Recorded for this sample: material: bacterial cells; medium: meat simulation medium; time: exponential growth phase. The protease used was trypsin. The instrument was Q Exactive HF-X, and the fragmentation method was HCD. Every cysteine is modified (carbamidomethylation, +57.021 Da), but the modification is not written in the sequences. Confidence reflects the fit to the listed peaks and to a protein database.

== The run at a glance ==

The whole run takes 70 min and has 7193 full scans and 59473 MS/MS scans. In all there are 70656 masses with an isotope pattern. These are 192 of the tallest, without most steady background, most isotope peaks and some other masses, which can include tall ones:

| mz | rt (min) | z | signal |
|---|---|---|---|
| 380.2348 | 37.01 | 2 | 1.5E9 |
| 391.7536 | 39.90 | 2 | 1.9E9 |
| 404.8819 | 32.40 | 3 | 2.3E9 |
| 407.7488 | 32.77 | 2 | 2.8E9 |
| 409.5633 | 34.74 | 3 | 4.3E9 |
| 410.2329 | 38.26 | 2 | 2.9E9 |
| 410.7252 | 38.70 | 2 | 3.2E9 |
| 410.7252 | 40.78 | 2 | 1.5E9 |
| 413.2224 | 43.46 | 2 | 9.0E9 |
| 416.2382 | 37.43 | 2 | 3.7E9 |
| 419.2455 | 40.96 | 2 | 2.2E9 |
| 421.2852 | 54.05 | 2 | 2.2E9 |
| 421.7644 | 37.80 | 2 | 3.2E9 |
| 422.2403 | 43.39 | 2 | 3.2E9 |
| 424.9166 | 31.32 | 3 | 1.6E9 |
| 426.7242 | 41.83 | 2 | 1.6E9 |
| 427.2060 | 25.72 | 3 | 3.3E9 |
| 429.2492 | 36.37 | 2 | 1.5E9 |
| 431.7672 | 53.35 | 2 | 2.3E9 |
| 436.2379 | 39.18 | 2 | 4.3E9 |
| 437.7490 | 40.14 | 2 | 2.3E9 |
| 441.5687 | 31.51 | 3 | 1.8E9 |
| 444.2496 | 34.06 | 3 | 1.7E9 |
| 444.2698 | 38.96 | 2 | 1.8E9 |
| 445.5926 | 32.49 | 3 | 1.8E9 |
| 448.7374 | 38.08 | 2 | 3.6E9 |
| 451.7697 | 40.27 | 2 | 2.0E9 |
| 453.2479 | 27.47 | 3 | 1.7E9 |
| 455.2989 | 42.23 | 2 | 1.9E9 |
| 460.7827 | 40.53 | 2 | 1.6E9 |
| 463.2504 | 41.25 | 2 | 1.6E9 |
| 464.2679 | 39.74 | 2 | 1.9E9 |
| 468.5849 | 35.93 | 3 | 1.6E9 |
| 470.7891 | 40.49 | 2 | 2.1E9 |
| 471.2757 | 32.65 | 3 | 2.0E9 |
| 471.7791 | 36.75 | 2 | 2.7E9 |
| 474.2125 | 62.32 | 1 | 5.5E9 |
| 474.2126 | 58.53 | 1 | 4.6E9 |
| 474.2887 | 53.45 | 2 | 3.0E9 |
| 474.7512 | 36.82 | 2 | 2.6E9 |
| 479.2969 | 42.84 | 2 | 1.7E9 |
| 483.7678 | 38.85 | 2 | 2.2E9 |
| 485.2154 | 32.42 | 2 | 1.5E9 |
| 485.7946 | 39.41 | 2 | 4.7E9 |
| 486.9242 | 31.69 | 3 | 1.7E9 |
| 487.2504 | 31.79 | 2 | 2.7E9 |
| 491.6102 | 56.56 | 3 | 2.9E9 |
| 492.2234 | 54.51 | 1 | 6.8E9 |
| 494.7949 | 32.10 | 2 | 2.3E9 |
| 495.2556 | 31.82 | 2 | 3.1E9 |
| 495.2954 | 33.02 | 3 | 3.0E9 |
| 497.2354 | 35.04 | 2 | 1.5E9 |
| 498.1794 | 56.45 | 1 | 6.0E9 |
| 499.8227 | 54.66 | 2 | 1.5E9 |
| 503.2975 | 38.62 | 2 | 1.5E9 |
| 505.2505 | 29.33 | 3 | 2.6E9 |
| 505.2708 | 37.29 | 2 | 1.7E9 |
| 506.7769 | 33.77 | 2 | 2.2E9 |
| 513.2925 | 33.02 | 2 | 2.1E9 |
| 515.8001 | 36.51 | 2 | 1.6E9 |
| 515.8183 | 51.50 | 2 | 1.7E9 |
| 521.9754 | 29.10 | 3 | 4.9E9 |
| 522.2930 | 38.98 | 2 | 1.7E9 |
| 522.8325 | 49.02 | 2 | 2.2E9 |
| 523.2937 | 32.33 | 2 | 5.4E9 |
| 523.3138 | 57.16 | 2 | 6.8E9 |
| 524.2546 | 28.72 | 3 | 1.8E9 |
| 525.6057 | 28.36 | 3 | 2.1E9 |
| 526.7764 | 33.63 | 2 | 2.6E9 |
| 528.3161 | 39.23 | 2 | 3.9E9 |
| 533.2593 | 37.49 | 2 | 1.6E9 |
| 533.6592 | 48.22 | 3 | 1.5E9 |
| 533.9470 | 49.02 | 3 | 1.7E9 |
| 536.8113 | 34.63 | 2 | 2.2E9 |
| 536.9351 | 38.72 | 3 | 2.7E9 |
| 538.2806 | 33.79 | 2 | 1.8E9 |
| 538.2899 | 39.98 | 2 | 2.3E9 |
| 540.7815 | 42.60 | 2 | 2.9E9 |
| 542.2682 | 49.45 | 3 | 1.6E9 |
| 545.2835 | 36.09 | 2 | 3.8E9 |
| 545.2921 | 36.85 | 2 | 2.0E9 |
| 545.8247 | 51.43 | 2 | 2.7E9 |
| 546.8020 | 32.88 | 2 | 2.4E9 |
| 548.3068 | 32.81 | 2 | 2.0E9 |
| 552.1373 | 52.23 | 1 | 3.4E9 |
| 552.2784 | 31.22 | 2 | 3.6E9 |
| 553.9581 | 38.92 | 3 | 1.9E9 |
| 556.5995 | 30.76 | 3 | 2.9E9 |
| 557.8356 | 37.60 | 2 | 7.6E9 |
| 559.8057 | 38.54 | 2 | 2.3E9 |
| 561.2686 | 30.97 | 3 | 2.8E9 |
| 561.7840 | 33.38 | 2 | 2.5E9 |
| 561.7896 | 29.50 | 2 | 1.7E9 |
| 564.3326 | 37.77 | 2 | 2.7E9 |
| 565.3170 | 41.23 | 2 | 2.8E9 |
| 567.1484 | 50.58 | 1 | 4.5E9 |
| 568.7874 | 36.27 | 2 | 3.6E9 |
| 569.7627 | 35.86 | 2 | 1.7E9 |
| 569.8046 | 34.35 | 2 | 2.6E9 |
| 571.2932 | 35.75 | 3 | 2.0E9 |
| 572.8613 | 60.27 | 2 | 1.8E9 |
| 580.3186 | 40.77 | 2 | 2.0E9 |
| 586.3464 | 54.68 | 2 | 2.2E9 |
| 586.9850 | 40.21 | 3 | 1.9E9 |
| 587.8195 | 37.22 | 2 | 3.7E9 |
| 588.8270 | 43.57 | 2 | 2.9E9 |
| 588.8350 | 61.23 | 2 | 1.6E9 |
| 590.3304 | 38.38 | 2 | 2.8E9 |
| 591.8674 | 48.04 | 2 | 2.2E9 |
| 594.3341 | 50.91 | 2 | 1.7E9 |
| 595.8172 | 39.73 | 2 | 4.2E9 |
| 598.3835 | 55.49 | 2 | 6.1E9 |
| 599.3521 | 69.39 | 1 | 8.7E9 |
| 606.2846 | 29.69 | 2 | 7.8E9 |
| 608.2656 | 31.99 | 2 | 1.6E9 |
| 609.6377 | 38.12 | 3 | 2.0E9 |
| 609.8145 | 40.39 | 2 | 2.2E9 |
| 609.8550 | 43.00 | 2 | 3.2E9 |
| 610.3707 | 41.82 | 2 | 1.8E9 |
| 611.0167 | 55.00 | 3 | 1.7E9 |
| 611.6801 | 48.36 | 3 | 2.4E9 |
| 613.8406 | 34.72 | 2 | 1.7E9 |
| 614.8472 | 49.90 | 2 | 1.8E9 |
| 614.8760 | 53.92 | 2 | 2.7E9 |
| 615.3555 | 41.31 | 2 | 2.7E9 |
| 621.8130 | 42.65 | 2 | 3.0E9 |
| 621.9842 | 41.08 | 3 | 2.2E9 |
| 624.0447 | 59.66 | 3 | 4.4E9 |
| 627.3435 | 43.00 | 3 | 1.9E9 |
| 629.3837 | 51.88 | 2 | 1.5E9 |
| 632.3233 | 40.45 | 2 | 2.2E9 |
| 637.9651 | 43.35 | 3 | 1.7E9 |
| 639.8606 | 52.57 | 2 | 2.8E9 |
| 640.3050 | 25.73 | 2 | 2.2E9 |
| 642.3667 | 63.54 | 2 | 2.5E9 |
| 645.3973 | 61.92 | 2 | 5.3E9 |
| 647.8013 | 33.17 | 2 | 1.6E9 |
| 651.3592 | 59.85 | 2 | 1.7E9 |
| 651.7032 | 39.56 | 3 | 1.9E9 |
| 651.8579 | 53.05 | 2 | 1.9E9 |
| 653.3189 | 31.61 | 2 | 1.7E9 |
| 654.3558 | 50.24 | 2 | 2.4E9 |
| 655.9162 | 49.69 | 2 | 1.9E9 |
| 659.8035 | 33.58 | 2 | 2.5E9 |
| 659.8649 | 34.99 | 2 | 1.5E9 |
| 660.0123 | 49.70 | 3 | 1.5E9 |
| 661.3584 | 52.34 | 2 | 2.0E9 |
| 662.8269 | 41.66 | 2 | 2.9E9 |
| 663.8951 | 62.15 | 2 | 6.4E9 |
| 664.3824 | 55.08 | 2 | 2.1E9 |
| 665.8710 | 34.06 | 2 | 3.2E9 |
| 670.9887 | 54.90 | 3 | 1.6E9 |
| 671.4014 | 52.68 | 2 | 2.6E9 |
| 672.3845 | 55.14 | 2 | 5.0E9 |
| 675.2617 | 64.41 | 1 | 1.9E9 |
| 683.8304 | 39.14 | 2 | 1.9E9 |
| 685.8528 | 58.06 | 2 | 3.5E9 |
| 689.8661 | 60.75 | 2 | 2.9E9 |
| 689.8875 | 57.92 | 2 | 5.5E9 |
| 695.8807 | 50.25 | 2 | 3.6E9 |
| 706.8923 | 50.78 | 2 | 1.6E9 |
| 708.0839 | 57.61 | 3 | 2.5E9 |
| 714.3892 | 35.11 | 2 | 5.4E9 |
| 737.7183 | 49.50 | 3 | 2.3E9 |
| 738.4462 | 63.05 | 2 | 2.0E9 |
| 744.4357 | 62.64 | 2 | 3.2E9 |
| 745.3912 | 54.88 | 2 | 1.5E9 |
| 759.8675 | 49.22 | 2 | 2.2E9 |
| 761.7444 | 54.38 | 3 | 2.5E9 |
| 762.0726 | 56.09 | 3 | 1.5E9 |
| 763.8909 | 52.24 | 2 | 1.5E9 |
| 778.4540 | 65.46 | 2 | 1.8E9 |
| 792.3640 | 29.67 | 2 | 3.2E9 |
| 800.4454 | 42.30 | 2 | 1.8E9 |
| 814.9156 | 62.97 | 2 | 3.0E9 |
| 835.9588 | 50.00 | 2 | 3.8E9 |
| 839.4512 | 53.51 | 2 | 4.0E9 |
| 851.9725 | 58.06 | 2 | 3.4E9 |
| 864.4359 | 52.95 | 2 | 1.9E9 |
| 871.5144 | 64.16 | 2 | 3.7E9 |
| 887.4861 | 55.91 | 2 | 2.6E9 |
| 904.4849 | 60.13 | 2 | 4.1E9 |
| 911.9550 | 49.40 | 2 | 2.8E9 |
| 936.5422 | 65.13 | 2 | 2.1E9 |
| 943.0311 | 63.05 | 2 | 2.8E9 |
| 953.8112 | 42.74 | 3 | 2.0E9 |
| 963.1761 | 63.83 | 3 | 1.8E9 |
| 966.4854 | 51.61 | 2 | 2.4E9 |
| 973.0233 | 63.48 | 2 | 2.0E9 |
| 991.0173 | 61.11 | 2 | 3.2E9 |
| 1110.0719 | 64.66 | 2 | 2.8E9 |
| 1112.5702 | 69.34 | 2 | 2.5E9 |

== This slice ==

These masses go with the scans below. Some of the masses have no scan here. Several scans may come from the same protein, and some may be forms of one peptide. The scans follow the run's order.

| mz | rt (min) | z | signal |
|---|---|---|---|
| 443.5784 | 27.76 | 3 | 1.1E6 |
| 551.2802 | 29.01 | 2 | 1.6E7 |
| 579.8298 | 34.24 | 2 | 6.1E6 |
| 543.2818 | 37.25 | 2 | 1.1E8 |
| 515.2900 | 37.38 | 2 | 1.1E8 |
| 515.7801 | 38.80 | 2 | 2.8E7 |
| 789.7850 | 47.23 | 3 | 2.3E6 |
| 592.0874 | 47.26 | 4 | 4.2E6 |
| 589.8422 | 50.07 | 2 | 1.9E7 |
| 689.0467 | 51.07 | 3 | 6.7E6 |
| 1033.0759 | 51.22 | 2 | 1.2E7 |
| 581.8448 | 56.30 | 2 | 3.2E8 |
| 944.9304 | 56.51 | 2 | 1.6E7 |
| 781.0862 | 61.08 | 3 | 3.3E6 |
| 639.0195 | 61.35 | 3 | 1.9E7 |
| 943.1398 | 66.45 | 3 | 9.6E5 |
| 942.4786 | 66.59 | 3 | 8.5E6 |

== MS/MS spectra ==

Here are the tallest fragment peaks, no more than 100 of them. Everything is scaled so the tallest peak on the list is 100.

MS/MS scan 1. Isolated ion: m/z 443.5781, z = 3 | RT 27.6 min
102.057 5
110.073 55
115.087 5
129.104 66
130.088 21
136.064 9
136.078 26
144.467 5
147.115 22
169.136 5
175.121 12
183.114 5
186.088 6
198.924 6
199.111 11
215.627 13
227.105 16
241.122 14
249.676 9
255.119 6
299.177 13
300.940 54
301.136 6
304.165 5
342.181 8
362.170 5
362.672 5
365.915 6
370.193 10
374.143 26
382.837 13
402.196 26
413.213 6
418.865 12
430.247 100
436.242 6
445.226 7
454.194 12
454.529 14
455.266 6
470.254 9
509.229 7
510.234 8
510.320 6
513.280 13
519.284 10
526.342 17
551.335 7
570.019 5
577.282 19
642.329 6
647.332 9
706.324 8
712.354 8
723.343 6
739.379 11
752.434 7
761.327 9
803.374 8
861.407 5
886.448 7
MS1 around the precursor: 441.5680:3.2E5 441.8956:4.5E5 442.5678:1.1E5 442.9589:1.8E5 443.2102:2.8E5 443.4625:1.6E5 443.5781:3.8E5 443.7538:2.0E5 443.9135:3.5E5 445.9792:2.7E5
Call: VKNAIPEM(ox)PASR (0.90)
What each peak is:
175.121,y1
430.247,y4
215.627,y4++
577.282,y5
706.324,y6
803.374,y7
402.196,y7++
526.342,b5
752.434,b7
413.213,y4-NH3
642.329,y6-CH4SO
739.379,y7-CH4SO
370.193,y7-CH4SO++
299.177,internal NAI
374.143,internal PEM(ox)
102.057,imm E

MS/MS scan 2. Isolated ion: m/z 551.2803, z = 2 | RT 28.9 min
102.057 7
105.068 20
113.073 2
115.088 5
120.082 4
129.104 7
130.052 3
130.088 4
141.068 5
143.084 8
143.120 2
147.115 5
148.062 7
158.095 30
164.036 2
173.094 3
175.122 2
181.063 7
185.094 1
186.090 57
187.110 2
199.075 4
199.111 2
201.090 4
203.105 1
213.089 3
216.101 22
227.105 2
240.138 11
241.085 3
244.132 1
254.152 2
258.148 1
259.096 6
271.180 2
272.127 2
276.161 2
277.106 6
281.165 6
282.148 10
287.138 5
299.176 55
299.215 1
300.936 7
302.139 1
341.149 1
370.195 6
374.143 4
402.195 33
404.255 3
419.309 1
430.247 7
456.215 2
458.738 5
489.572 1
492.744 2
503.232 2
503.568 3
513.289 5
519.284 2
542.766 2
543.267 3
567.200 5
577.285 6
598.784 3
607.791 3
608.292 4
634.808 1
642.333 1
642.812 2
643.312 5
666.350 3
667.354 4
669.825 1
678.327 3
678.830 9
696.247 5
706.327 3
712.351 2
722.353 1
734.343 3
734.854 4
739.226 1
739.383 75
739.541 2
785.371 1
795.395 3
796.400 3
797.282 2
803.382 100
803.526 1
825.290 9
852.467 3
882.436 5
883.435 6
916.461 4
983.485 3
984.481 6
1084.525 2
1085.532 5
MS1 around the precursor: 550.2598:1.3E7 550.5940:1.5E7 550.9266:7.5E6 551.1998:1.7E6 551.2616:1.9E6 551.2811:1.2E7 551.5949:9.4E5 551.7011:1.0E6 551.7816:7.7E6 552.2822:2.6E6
Relative to scan 1, the neutral mass is about 227.17 Da lighter. Recurring here: scan 1's y1, y4, y5, y6, y7 and y7++. Moved by the same mass: scan 1's b5 to 299.176 (b3 here).
Call: NAIPEM(ox)PASR (0.99)
What each peak is:
175.122,y1
430.247,y4
577.285,y5
706.327,y6
803.382,y7
402.195,y7++
916.461,y8
458.738,y8++
186.090,b2
299.176,b3
642.333,y6-CH4SO
739.383,y7-CH4SO
785.371,y7-H2O
370.195,y7-CH4SO++
852.467,y8-CH4SO
281.165,b3-H2O
282.148,b3-NH3
158.095,a2
271.180,a3
519.284,p-CH4SO++
542.766,p-NH3++
199.111,internal PE-CO
227.105,internal PE
374.143,internal PEM(ox)
102.057,imm E
543.267,p-NH3++ isotope

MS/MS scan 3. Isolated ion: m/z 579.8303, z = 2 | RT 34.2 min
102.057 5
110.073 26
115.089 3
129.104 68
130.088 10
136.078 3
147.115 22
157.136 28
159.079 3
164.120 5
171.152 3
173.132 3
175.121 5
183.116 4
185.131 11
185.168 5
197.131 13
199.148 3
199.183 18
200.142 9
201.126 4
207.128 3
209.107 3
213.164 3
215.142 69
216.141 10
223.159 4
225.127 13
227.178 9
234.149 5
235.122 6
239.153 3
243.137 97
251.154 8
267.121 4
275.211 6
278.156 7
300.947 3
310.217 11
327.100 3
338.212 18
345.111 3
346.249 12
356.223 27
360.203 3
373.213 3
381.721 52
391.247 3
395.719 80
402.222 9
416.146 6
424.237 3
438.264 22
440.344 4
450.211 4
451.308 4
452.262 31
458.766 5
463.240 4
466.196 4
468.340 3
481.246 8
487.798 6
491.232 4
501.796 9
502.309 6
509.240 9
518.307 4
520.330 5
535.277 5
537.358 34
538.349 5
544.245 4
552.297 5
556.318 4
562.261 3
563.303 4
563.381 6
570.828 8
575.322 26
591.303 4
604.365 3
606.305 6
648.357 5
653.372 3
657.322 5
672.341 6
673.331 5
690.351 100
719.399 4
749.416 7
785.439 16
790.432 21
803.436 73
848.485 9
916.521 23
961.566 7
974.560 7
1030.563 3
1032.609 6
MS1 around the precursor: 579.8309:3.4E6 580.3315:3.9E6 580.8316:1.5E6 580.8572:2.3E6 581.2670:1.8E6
Call: ELILN(deam)GGDAKK (0.99)
What each peak is:
147.115,y1
275.211,y2
346.249,y3
575.322,y6
690.351,y7
803.436,y8
402.222,y8++
916.521,y9
458.766,y9++
243.137,b2
356.223,b3
129.104,y1-H2O
130.088,y1-NH3
672.341,y7-H2O
673.331,y7-NH3
225.127,b2-H2O
338.212,b3-H2O
102.057,a1
215.142,a2
570.828,p-H2O++
199.183,internal LI-CO
200.142,internal AK
227.178,internal LI
345.111,internal N(deam)GGD

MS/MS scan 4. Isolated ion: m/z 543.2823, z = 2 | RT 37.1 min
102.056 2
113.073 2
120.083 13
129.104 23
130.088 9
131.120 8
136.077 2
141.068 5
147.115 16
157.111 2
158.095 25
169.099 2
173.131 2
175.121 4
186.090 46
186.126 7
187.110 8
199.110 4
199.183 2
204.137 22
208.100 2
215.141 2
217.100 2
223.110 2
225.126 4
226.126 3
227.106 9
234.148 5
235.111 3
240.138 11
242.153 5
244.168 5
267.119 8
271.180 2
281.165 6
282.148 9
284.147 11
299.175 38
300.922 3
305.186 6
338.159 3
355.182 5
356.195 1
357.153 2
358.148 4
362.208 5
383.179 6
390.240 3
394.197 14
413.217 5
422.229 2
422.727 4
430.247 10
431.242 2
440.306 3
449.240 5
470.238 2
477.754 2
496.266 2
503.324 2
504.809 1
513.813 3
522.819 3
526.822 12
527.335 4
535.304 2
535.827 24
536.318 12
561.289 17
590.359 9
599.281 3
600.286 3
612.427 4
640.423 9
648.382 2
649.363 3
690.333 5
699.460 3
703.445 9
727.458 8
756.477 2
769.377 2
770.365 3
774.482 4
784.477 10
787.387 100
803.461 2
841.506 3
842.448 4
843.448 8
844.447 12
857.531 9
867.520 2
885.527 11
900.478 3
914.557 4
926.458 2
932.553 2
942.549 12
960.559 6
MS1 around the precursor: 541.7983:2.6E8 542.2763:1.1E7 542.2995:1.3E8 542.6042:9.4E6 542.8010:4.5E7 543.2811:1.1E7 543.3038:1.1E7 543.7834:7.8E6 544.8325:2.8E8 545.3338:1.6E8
Against scan 2, this peptide measures about 16.00 Da lighter. The peaks in common include scan 2's b2, b3, y1 and y4. Shifted by that mass, divided by the ion's charge: scan 2's y5 to 561.289, y6 to 690.333, y7 to 787.387, y7++ to 394.197, y8 to 900.478.
Call: NAIPEMPASR (0.99)
What each peak is:
175.121,y1
430.247,y4
561.289,y5
690.333,y6
787.387,y7
394.197,y7++
900.478,y8
186.090,b2
299.175,b3
157.111,y1-H2O
413.217,y4-NH3
769.377,y7-H2O
770.365,y7-NH3
281.165,b3-H2O
282.148,b3-NH3
158.095,a2
271.180,a3
358.148,internal PEM
102.056,imm E

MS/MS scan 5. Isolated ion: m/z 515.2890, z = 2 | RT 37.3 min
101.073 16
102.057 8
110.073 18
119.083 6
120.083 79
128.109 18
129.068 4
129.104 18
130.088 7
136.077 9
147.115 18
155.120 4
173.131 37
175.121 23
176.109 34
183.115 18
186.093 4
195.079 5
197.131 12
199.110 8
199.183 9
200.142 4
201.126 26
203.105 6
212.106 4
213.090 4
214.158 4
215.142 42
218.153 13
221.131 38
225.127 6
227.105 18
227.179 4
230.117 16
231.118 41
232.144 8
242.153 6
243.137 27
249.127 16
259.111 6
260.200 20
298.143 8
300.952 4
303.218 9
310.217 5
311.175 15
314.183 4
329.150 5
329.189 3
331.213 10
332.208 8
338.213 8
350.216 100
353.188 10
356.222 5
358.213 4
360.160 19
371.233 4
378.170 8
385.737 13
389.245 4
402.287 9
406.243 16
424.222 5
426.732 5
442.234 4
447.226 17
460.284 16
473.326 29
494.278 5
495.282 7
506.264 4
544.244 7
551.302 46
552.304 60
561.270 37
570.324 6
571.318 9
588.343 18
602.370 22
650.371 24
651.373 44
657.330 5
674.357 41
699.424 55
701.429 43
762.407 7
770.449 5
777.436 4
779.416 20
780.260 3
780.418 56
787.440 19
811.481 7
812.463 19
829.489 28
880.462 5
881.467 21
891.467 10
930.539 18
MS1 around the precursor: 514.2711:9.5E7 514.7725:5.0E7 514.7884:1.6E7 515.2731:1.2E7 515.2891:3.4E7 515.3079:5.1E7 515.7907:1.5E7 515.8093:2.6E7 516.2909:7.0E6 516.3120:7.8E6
Against scan 3, the neutral mass is about 129.08 Da lighter. Shared peaks include scan 3's b2, b3 and y1. Moved by the same mass: scan 3's y7 to 561.270 (y6 here), y8 to 674.357 (y7 here), y9 to 787.440 (y8 here).
Call: ELILNGGDAK (0.99)
What each peak is:
147.115,y1
218.153,y2
447.226,y5
561.270,y6
674.357,y7
787.440,y8
243.137,b2
356.222,b3
129.104,y1-H2O
130.088,y1-NH3
200.142,y2-H2O
201.126,y2-NH3
544.244,y6-NH3
657.330,y7-NH3
225.127,b2-H2O
338.213,b3-H2O
102.057,a1
215.142,a2
Another precursor seems to contribute: FTEVGYVGR, charge 2, m/z 514.27; its peaks: y1 175.121, y2 232.144, b2 249.127, y3 331.213, b3 378.170, y4 494.278, y5 551.302, y6 650.371, y7 779.416, y8 880.462

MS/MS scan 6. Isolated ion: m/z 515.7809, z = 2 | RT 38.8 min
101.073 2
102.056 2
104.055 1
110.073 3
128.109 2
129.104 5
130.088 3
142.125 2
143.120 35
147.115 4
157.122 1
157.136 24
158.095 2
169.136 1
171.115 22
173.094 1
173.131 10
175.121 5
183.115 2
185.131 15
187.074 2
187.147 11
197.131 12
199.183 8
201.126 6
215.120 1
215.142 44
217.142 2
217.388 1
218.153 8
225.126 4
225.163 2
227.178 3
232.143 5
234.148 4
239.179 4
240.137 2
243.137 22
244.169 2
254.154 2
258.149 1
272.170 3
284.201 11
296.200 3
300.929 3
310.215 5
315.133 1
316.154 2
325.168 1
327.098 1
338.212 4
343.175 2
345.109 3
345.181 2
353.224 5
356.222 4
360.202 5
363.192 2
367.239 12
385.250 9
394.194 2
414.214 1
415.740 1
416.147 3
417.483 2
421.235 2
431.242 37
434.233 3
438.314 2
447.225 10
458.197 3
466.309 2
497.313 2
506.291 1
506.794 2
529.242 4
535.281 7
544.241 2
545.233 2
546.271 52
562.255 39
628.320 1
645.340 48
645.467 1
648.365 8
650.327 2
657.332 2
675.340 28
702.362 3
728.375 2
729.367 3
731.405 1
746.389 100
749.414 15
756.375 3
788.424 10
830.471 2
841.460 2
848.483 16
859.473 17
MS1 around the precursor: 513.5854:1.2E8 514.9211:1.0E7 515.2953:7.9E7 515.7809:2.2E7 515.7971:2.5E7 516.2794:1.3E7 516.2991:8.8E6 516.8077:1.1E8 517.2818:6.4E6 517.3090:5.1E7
Against scan 5, this peptide measures about 0.98 Da heavier. Recurring here: scan 5's b2, b3, y1, y2 and y5. Moved by the same mass: that scan's y6 to 562.255, y7 to 675.340, y8 to 788.424.
Call: ELILN(deam)GGDAK (0.99)
What each peak is:
147.115,y1
218.153,y2
447.225,y5
562.255,y6
675.340,y7
788.424,y8
243.137,b2
356.222,b3
129.104,y1-H2O
130.088,y1-NH3
201.126,y2-NH3
316.154,y3-NH3
544.241,y6-H2O
545.233,y6-NH3
657.332,y7-H2O
225.126,b2-H2O
338.212,b3-H2O
102.056,a1
215.142,a2
345.109,internal N(deam)GGD

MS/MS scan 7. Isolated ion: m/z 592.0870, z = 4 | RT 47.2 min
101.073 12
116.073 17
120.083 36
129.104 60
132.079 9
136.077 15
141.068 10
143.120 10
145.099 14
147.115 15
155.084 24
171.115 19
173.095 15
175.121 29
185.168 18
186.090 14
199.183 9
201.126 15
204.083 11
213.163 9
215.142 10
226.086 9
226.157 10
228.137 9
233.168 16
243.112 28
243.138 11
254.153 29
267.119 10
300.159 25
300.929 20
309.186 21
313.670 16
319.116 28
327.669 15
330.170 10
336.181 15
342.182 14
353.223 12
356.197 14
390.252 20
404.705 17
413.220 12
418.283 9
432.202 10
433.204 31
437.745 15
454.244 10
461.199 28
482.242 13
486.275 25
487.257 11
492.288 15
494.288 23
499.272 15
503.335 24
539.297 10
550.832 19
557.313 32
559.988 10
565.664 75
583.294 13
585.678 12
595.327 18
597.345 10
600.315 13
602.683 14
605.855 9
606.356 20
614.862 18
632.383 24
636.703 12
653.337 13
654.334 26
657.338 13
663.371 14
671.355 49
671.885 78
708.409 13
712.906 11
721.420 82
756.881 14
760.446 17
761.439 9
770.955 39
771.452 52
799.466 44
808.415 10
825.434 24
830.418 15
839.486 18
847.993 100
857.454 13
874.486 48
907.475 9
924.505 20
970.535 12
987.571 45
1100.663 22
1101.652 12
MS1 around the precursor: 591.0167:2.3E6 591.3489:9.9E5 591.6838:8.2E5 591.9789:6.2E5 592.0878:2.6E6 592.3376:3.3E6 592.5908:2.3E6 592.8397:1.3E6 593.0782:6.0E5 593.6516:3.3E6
Call: ATKGQANPGVVNQLLNQELSKR (0.99)
What each peak is:
175.121,y1
390.252,y3
503.335,y4
632.383,y5
760.446,y6
254.153,y6+++
874.486,y7
437.745,y7++
987.571,y8
494.288,y8++
1100.663,y9
550.832,y9++
614.862,y10++
671.885,y11++
721.420,y12++
770.955,y13++
799.466,y14++
847.993,y15++
565.664,y15+++
173.095,b2
486.275,b5
557.313,b6
671.355,b7
336.181,b7++
825.434,b9
413.220,b9++
924.505,b10
857.454,y7-NH3
605.855,y10-H2O++
606.356,y10-NH3++
663.371,y11-NH3++
712.906,y12-NH3++
839.486,y15-NH3++
155.084,b2-H2O
539.297,b6-H2O
654.334,b7-NH3
327.669,b7-NH3++
404.705,b9-NH3++
907.475,b10-NH3
454.244,b10-NH3++
145.099,a2
186.090,internal GQ
201.126,internal LS
215.142,internal EL-CO
228.137,internal LN
243.112,internal NQ
243.138,internal EL
330.170,internal ELS
342.182,internal VNQ
353.223,internal PGVV
356.197,internal NQL
595.327,internal PGVVNQ
101.073,imm Q
771.452,y13++ isotope

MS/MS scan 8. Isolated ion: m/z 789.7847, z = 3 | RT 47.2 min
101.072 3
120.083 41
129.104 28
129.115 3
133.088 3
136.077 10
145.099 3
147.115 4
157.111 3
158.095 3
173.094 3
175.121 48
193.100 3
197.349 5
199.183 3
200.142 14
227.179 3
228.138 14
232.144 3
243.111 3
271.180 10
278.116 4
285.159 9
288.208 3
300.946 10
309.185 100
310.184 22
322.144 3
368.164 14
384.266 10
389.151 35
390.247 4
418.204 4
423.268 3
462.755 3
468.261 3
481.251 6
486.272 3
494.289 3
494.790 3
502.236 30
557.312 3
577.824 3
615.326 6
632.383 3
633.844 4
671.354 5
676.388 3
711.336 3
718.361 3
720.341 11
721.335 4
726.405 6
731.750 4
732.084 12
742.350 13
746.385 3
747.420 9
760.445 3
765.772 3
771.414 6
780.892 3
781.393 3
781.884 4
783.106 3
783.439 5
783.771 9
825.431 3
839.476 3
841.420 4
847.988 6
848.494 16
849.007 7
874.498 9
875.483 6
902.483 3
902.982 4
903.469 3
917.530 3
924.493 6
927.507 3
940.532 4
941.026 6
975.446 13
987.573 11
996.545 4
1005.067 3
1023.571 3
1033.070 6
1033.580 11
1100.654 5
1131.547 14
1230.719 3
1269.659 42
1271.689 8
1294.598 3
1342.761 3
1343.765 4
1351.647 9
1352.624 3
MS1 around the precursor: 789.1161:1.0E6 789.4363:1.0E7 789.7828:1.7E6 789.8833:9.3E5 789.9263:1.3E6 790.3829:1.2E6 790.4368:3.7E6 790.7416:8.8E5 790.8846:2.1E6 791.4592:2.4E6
Call: ATKGQANPGVVNQLLNQELSKR with an M+2 precursor (0.99)
What each peak is:
175.121,y1
390.247,y3
632.383,y5
760.445,y6
874.498,y7
987.573,y8
494.289,y8++
1100.654,y9
1342.761,y11
847.988,y15++
940.532,y17++
1033.070,y19++
731.750,y20+++
173.094,b2
486.272,b5
557.312,b6
671.354,b7
825.431,b9
924.493,b10
462.755,b10++
1023.571,b11
157.111,y1-H2O
158.095,y1-NH3
839.476,y15-NH3++
468.261,b5-H2O
145.099,a2
783.106,p-H2O+++
783.439,p-NH3+++
101.072,imm Q
129.115,imm R
494.790,y8++ isotope
732.084,y20+++ isotope
783.771,p-NH3+++ isotope
848.494,y15++ isotope
941.026,y17++ isotope
1033.580,y19++ isotope
1343.765,y11 isotope

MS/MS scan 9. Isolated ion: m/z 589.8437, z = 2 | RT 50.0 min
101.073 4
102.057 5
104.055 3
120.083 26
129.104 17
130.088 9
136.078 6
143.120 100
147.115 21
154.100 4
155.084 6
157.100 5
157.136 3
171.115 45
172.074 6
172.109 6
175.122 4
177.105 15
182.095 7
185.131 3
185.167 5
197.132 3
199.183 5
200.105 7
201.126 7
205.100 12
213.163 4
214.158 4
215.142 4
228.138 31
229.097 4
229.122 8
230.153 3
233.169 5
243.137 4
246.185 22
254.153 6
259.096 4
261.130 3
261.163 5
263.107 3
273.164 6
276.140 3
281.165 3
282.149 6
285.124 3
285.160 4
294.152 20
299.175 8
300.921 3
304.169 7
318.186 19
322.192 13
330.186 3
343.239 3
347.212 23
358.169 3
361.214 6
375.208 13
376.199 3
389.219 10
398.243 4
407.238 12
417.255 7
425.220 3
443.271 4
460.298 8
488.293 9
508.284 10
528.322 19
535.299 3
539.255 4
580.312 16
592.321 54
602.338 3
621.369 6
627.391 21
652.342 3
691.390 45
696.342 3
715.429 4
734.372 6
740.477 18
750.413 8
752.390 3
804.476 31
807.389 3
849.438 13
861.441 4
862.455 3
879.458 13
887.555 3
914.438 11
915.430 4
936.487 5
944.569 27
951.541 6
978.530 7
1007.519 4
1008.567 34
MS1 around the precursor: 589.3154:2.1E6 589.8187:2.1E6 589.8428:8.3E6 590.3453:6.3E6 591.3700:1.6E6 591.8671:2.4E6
Call: AVGFLVGQIM(ox)K (0.99)
What each peak is:
147.115,y1
294.152,y2
407.238,y3
535.299,y4
592.321,y5
691.390,y6
804.476,y7
951.541,y8
1008.567,y9
171.115,b2
228.138,b3
375.208,b4
488.293,b5
129.104,y1-H2O
130.088,y1-NH3
230.153,y2-CH4SO
276.140,y2-H2O
343.239,y3-CH4SO
528.322,y5-CH4SO
627.391,y6-CH4SO
740.477,y7-CH4SO
944.569,y9-CH4SO
143.120,a2
347.212,a4
460.298,a5
157.100,internal VG
177.105,internal GF-CO
185.167,internal LV-CO
205.100,internal GF
213.163,internal LV
233.169,internal FL-CO
261.130,internal IM(ox)
261.163,internal FL
285.160,internal VGQ
304.169,internal VGF
318.186,internal GFL
398.243,internal LVGQ
417.255,internal VGFL
101.073,imm Q
104.055,imm M
120.083,imm F
Another precursor seems to contribute: QAVEEIFDVK, charge 2, m/z 589.32; its peaks: b2 200.105, y2 246.185, b3 299.175, y3 361.214, y4 508.284, y5 621.369, y6 750.413, y7 879.458, y8 978.530

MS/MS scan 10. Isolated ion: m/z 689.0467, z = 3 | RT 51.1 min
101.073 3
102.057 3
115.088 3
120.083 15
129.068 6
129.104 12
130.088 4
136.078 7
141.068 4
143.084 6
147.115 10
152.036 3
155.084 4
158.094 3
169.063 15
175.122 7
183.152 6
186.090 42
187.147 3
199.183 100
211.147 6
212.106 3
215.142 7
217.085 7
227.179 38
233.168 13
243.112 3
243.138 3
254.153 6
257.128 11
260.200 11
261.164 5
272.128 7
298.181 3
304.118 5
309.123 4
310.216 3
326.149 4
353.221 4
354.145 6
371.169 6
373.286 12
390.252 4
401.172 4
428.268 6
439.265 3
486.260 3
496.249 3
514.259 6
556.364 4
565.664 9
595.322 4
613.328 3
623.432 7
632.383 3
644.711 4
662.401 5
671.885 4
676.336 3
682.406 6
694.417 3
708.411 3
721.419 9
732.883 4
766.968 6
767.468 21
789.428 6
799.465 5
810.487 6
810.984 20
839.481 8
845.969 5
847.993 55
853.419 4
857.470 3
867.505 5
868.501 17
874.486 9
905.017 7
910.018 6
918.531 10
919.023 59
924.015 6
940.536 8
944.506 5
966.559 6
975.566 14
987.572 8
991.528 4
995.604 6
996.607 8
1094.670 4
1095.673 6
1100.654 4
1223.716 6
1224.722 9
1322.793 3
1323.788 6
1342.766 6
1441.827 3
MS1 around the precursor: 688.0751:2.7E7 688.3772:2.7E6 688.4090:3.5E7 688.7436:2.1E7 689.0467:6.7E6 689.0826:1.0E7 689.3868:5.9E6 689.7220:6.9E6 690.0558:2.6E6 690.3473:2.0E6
Compared with scan 7, this peptide measures about 300.20 Da lighter. The peaks in common include scan 7's y5, y7, y8, y9, y11++, y12++, y14++ and y15++.
Call: GQANPGVVNQLLNQELSKR (0.90)
What each peak is:
175.122,y1
390.252,y3
632.383,y5
874.486,y7
987.572,y8
1100.654,y9
1342.766,y11
671.885,y11++
1441.827,y12
721.419,y12++
799.465,y14++
847.993,y15++
905.017,y16++
940.536,y17++
186.090,b2
257.128,b3
371.169,b4
839.481,y15-NH3++
169.063,b2-NH3
354.145,b4-NH3
158.094,a2
254.153,internal PGV
353.221,internal PGVV
101.073,imm Q
102.057,imm E
Another precursor seems to contribute: ILTDSPIVEVKEDHILLK, charge 3, m/z 688.08; its peaks: y1 147.115, b2 227.179, y2 260.200, y3 373.286, y5 623.432, y7 867.505, y8 995.604, y9 1094.670, y10 1223.716, y11 1322.793

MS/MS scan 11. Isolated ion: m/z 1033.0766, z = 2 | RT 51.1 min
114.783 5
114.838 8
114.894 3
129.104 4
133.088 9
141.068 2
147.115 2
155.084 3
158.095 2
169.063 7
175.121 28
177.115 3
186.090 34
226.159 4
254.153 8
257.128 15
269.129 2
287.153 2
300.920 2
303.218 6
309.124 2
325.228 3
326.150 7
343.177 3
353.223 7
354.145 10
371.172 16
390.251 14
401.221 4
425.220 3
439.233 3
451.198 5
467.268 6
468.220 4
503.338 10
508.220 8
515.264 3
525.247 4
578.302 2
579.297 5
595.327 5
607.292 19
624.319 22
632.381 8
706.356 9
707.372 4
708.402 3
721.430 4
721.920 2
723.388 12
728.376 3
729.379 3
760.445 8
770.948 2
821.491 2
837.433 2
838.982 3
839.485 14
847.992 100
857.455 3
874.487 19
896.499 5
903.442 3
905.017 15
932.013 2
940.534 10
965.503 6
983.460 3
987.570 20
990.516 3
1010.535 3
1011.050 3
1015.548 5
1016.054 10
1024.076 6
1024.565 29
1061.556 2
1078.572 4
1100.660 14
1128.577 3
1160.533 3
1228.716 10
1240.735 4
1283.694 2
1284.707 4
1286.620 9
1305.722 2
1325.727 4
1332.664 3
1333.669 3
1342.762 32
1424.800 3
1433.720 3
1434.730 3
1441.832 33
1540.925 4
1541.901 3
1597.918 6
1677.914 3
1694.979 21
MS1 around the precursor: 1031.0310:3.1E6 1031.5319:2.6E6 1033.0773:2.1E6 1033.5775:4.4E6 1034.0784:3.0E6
Same neutral mass as scan 10, at another charge and at about the same time. Shared peaks include that scan's y7, y8, y9, y11, y12, y15++, y16++ and y17++.
Call: GQANPGVVNQLLNQELSKR (0.99)
What each peak is:
175.121,y1
303.218,y2
390.251,y3
503.338,y4
632.381,y5
760.445,y6
874.487,y7
987.570,y8
1100.660,y9
1228.716,y10
1342.762,y11
1441.832,y12
770.948,y13++
1597.918,y14
1694.979,y15
847.992,y15++
905.017,y16++
940.534,y17++
186.090,b2
257.128,b3
371.172,b4
525.247,b6
624.319,b7
723.388,b8
837.433,b9
1078.572,b11
857.455,y7-NH3
1325.727,y11-NH3
1424.800,y12-NH3
838.982,y15-H2O++
839.485,y15-NH3++
896.499,y16-NH3++
932.013,y17-NH3++
169.063,b2-NH3
354.145,b4-NH3
451.198,b5-NH3
508.220,b6-NH3
607.292,b7-NH3
706.356,b8-NH3
1061.556,b11-NH3
158.095,a2
343.177,a4
1024.076,p-H2O++
1024.565,p-NH3++
155.084,internal PG
254.153,internal PGV
269.129,internal NPG
353.223,internal PGVV
467.268,internal PGVVN
595.327,internal PGVVNQ

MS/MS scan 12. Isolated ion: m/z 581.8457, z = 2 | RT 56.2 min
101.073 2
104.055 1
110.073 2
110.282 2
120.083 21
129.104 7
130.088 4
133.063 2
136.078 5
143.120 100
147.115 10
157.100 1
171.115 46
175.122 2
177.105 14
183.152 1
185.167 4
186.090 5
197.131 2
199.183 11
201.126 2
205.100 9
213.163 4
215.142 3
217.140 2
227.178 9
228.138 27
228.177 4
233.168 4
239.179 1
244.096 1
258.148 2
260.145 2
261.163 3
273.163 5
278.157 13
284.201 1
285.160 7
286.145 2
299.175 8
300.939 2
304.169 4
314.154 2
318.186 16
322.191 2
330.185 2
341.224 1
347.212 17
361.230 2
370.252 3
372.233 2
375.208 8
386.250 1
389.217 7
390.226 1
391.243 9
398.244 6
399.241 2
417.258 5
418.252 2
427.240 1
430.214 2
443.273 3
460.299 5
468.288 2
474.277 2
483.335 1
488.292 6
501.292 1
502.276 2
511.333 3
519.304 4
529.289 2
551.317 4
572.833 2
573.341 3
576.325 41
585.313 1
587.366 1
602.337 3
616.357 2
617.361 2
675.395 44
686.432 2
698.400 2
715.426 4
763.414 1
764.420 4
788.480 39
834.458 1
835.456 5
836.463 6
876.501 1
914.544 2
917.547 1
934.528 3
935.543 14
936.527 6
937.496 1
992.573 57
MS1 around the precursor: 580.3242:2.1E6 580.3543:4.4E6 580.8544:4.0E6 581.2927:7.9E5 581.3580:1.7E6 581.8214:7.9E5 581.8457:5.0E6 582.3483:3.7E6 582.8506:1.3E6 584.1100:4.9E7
Against scan 9, the neutral mass is about 16.00 Da lighter. Shared peaks include scan 9's b2, b3, b4, b5 and y1. Shifted by that mass: scan 9's y2 to 278.157, y3 to 391.243, y4 to 519.304, y5 to 576.325, y6 to 675.395.
Call: AVGFLVGQIMK (0.99)
What each peak is:
147.115,y1
278.157,y2
391.243,y3
519.304,y4
576.325,y5
675.395,y6
788.480,y7
935.543,y8
992.573,y9
171.115,b2
228.138,b3
375.208,b4
488.292,b5
587.366,b6
129.104,y1-H2O
130.088,y1-NH3
260.145,y2-H2O
501.292,y4-H2O
502.276,y4-NH3
143.120,a2
347.212,a4
460.299,a5
157.100,internal VG
177.105,internal GF-CO
185.167,internal LV-CO
186.090,internal GQ
205.100,internal GF
213.163,internal LV
233.168,internal FL-CO
261.163,internal FL
285.160,internal VGQ
299.175,internal GQI
304.169,internal VGF
318.186,internal GFL
398.244,internal LVGQ
417.258,internal VGFL
430.214,internal GQIM
101.073,imm Q
104.055,imm M
120.083,imm F

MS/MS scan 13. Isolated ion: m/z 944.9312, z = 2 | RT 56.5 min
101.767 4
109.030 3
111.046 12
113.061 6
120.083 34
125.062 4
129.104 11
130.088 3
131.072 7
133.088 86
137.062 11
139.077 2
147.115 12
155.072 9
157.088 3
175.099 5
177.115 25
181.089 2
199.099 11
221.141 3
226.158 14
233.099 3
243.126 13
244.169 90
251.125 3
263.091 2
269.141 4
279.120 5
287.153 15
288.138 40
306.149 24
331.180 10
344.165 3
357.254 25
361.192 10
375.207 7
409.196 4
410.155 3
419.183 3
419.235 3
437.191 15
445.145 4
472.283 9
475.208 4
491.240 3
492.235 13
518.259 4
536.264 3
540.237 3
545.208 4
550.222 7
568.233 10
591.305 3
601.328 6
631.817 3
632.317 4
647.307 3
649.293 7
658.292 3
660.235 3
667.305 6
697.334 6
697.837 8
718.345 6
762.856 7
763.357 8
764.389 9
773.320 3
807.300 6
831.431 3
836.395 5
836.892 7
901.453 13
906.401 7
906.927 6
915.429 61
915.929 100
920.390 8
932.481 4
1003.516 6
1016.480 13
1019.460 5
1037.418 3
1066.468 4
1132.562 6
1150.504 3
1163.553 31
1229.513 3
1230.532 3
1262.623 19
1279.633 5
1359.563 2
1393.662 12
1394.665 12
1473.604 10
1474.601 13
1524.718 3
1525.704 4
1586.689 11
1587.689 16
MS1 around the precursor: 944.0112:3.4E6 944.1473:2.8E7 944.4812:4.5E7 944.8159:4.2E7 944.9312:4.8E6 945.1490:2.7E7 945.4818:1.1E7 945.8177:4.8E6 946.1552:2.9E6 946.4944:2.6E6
Call: EMSDFFEATLAENADAK (0.90)
What each peak is:
147.115,y1
518.259,y5
647.307,y6
718.345,y7
831.431,y8
932.481,y9
1003.516,y10
1132.562,y11
1279.633,y12
129.104,y1-H2O
130.088,y1-NH3
1524.718,y14-NH3
762.856,y14-NH3++
445.145,b4-H2O
233.099,a2
120.083,imm F
763.357,y14-NH3++ isotope

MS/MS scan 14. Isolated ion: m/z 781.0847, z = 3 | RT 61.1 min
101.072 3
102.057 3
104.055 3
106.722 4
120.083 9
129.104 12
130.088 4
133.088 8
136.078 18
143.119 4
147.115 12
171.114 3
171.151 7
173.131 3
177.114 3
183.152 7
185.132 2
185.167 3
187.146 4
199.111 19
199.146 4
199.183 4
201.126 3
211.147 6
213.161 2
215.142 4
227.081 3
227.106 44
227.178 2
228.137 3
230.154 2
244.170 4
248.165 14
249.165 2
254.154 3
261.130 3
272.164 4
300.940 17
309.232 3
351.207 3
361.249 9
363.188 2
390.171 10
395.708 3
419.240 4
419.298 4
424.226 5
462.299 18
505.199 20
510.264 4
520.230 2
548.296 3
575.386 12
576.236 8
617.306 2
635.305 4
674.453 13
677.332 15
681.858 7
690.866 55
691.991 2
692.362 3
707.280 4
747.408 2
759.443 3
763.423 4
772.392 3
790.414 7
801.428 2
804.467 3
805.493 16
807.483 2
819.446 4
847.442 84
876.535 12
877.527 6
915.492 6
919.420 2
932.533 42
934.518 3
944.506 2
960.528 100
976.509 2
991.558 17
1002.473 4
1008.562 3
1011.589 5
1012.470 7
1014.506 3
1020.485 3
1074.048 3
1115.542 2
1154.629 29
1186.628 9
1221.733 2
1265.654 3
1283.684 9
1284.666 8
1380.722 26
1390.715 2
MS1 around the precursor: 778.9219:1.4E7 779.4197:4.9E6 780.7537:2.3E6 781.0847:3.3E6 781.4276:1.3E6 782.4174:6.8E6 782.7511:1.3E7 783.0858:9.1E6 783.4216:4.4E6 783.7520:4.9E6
Call: RYVEELGLPEYDAMVLTLTK with an M+1 precursor (0.99)
What each peak is:
147.115,y1
248.165,y2
361.249,y3
462.299,y4
575.386,y5
674.453,y6
805.493,y7
876.535,y8
991.558,y9
1154.629,y10
1283.684,y11
1380.722,y12
690.866,y12++
747.408,y13++
419.240,b3
548.296,b4
677.332,b5
790.414,b6
395.708,b6++
847.442,b7
424.226,b7++
960.528,b8
1186.628,b10
129.104,y1-H2O
130.088,y1-NH3
230.154,y2-H2O
1265.654,y11-H2O
681.858,y12-H2O++
819.446,a7
932.533,a8
143.119,internal LG-CO
171.114,internal LG
183.152,internal LP-CO
185.167,internal VL-CO
187.146,internal LT-CO
199.111,internal PE-CO
211.147,internal LP
213.161,internal VL
215.142,internal LT
227.106,internal PE
390.171,internal PEY
505.199,internal PEYD
576.236,internal PEYDA
707.280,internal PEYDAM
102.057,imm E
104.055,imm M
136.078,imm Y

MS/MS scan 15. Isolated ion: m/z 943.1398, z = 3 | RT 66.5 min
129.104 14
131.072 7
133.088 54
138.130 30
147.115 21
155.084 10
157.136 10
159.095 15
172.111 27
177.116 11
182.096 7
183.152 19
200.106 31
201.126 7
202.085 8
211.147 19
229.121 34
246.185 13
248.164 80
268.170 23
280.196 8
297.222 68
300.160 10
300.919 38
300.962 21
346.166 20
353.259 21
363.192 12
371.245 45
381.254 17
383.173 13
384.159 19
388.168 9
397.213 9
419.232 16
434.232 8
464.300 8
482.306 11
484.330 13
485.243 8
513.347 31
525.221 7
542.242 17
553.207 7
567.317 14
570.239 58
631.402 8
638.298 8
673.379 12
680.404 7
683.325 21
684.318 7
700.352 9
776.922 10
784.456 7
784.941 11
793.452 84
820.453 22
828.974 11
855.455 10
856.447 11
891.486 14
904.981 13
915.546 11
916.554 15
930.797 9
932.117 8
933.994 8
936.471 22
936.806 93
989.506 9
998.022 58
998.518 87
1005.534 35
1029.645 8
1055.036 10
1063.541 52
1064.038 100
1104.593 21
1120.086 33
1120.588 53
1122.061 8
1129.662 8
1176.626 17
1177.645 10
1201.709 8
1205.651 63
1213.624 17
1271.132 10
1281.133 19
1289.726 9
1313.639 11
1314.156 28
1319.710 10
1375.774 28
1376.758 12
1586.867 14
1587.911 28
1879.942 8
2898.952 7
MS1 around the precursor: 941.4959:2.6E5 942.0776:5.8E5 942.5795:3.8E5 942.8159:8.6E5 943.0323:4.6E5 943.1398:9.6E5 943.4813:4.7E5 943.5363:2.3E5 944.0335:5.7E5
Call: QASN(deam)WLMGEVSAYLNSERLELADTK with an M+1 precursor (0.80); QASNWLMGEVSAYLNSERLELADTK with an M+2 precursor (0.05); another sequence or form (0.15)
Either deamidation, or the instrument picked a heavier isotope.
What each peak is for the leading candidate:
147.115,y1
248.164,y2
363.192,y3
434.232,y4
855.455,y15++
904.981,y16++
998.022,y18++
1063.541,y19++
1120.086,y20++
1314.156,y23++
200.106,b2
129.104,y1-H2O
346.166,y3-NH3
989.506,y18-NH3++
1055.036,y19-NH3++
182.096,b2-H2O
384.159,b4-H2O
570.239,b5-H2O
683.325,b6-H2O
1281.133,b23-H2O++
172.111,a2
936.806,p-H2O+++
300.160,internal LAD
159.095,imm W
998.518,y18++ isotope
1064.038,y19++ isotope
1120.588,y20++ isotope

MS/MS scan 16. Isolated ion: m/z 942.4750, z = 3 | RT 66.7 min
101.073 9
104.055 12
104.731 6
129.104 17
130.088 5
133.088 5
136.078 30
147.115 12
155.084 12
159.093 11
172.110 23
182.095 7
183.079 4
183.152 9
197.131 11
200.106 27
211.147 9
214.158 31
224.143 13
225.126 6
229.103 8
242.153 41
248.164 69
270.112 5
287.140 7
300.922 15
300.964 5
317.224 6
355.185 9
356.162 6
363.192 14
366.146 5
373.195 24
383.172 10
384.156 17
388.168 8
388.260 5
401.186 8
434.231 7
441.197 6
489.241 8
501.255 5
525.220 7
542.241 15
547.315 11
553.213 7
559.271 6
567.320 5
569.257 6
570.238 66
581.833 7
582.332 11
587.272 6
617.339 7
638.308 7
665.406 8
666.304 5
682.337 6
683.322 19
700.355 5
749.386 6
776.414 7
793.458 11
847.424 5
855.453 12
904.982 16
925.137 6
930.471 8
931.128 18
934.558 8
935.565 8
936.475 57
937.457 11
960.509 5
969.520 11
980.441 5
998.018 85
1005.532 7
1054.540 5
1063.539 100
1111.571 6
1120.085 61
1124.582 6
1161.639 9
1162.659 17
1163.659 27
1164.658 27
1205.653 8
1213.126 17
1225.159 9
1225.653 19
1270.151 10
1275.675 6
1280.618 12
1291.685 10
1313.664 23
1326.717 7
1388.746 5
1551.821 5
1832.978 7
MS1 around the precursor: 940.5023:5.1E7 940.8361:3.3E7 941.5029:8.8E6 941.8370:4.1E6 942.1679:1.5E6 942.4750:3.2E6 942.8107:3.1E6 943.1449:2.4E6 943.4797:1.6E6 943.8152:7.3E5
Call: QASNWLMGEVSAYLNSERLELADTK (0.99)
What each peak is:
147.115,y1
248.164,y2
363.192,y3
434.231,y4
547.315,y5
1161.639,y10
1275.675,y11
1388.746,y12
1551.821,y13
776.414,y13++
855.453,y15++
904.982,y16++
969.520,y17++
998.018,y18++
1063.539,y19++
1120.085,y20++
1213.126,y21++
1270.151,y22++
1313.664,y23++
200.106,b2
287.140,b3
401.186,b4
587.272,b5
700.355,b6
129.104,y1-H2O
130.088,y1-NH3
960.509,y17-H2O++
1054.540,y19-H2O++
1111.571,y20-NH3++
182.095,b2-H2O
183.079,b2-NH3
270.112,b3-NH3
383.172,b4-H2O
384.156,b4-NH3
569.257,b5-H2O
570.238,b5-NH3
682.337,b6-H2O
683.322,b6-NH3
1280.618,b23-H2O++
101.073,a1
172.110,a2
559.271,a5
936.475,p-H2O+++
388.168,internal SNW
501.255,internal SNWL
104.055,imm M
136.078,imm Y
159.093,imm W

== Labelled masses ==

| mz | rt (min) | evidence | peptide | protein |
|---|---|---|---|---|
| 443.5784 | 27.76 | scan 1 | VKNAIPEM(ox)PASR | gatB |
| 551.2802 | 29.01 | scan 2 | NAIPEM(ox)PASR | gatB |
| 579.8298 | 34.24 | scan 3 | ELILN(deam)GGDAKK | gatB |
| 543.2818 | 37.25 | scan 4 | NAIPEMPASR | gatB |
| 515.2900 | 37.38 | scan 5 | ELILNGGDAK | gatB |
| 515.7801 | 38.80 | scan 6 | ELILN(deam)GGDAK | gatB |
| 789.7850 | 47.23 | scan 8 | ATKGQANPGVVNQLLNQELSKR with an M+2 precursor | gatB |
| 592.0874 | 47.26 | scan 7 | ATKGQANPGVVNQLLNQELSKR | gatB |
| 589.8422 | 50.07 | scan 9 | AVGFLVGQIM(ox)K | gatB |
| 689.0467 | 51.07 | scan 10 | GQANPGVVNQLLNQELSKR | gatB |
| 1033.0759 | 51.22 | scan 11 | GQANPGVVNQLLNQELSKR | gatB |
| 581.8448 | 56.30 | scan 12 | AVGFLVGQIMK | gatB |
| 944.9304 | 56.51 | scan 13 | EMSDFFEATLAENADAK | gatB |
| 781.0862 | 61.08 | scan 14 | RYVEELGLPEYDAMVLTLTK with an M+1 precursor | gatB |
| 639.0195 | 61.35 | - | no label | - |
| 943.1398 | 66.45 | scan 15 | QASN(deam)WLMGEVSAYLNSERLELADTK with an M+1 precursor (uncertain) | gatB |
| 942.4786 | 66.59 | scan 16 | QASNWLMGEVSAYLNSERLELADTK | gatB |

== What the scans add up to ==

- Scans 1, 2, 3, 4, 5, 6, 7, 8, 9, 10, 11, 12, 13, 14, 15 and 16: 10 peptides of Aspartyl/glutamyl-tRNA(Asn/Gln) amidotransferase subunit B (gatB, A0A2R7ZYQ8). These scans cover residues 289-300, 303-364, 393-403 and 444-476 of its 476 residues.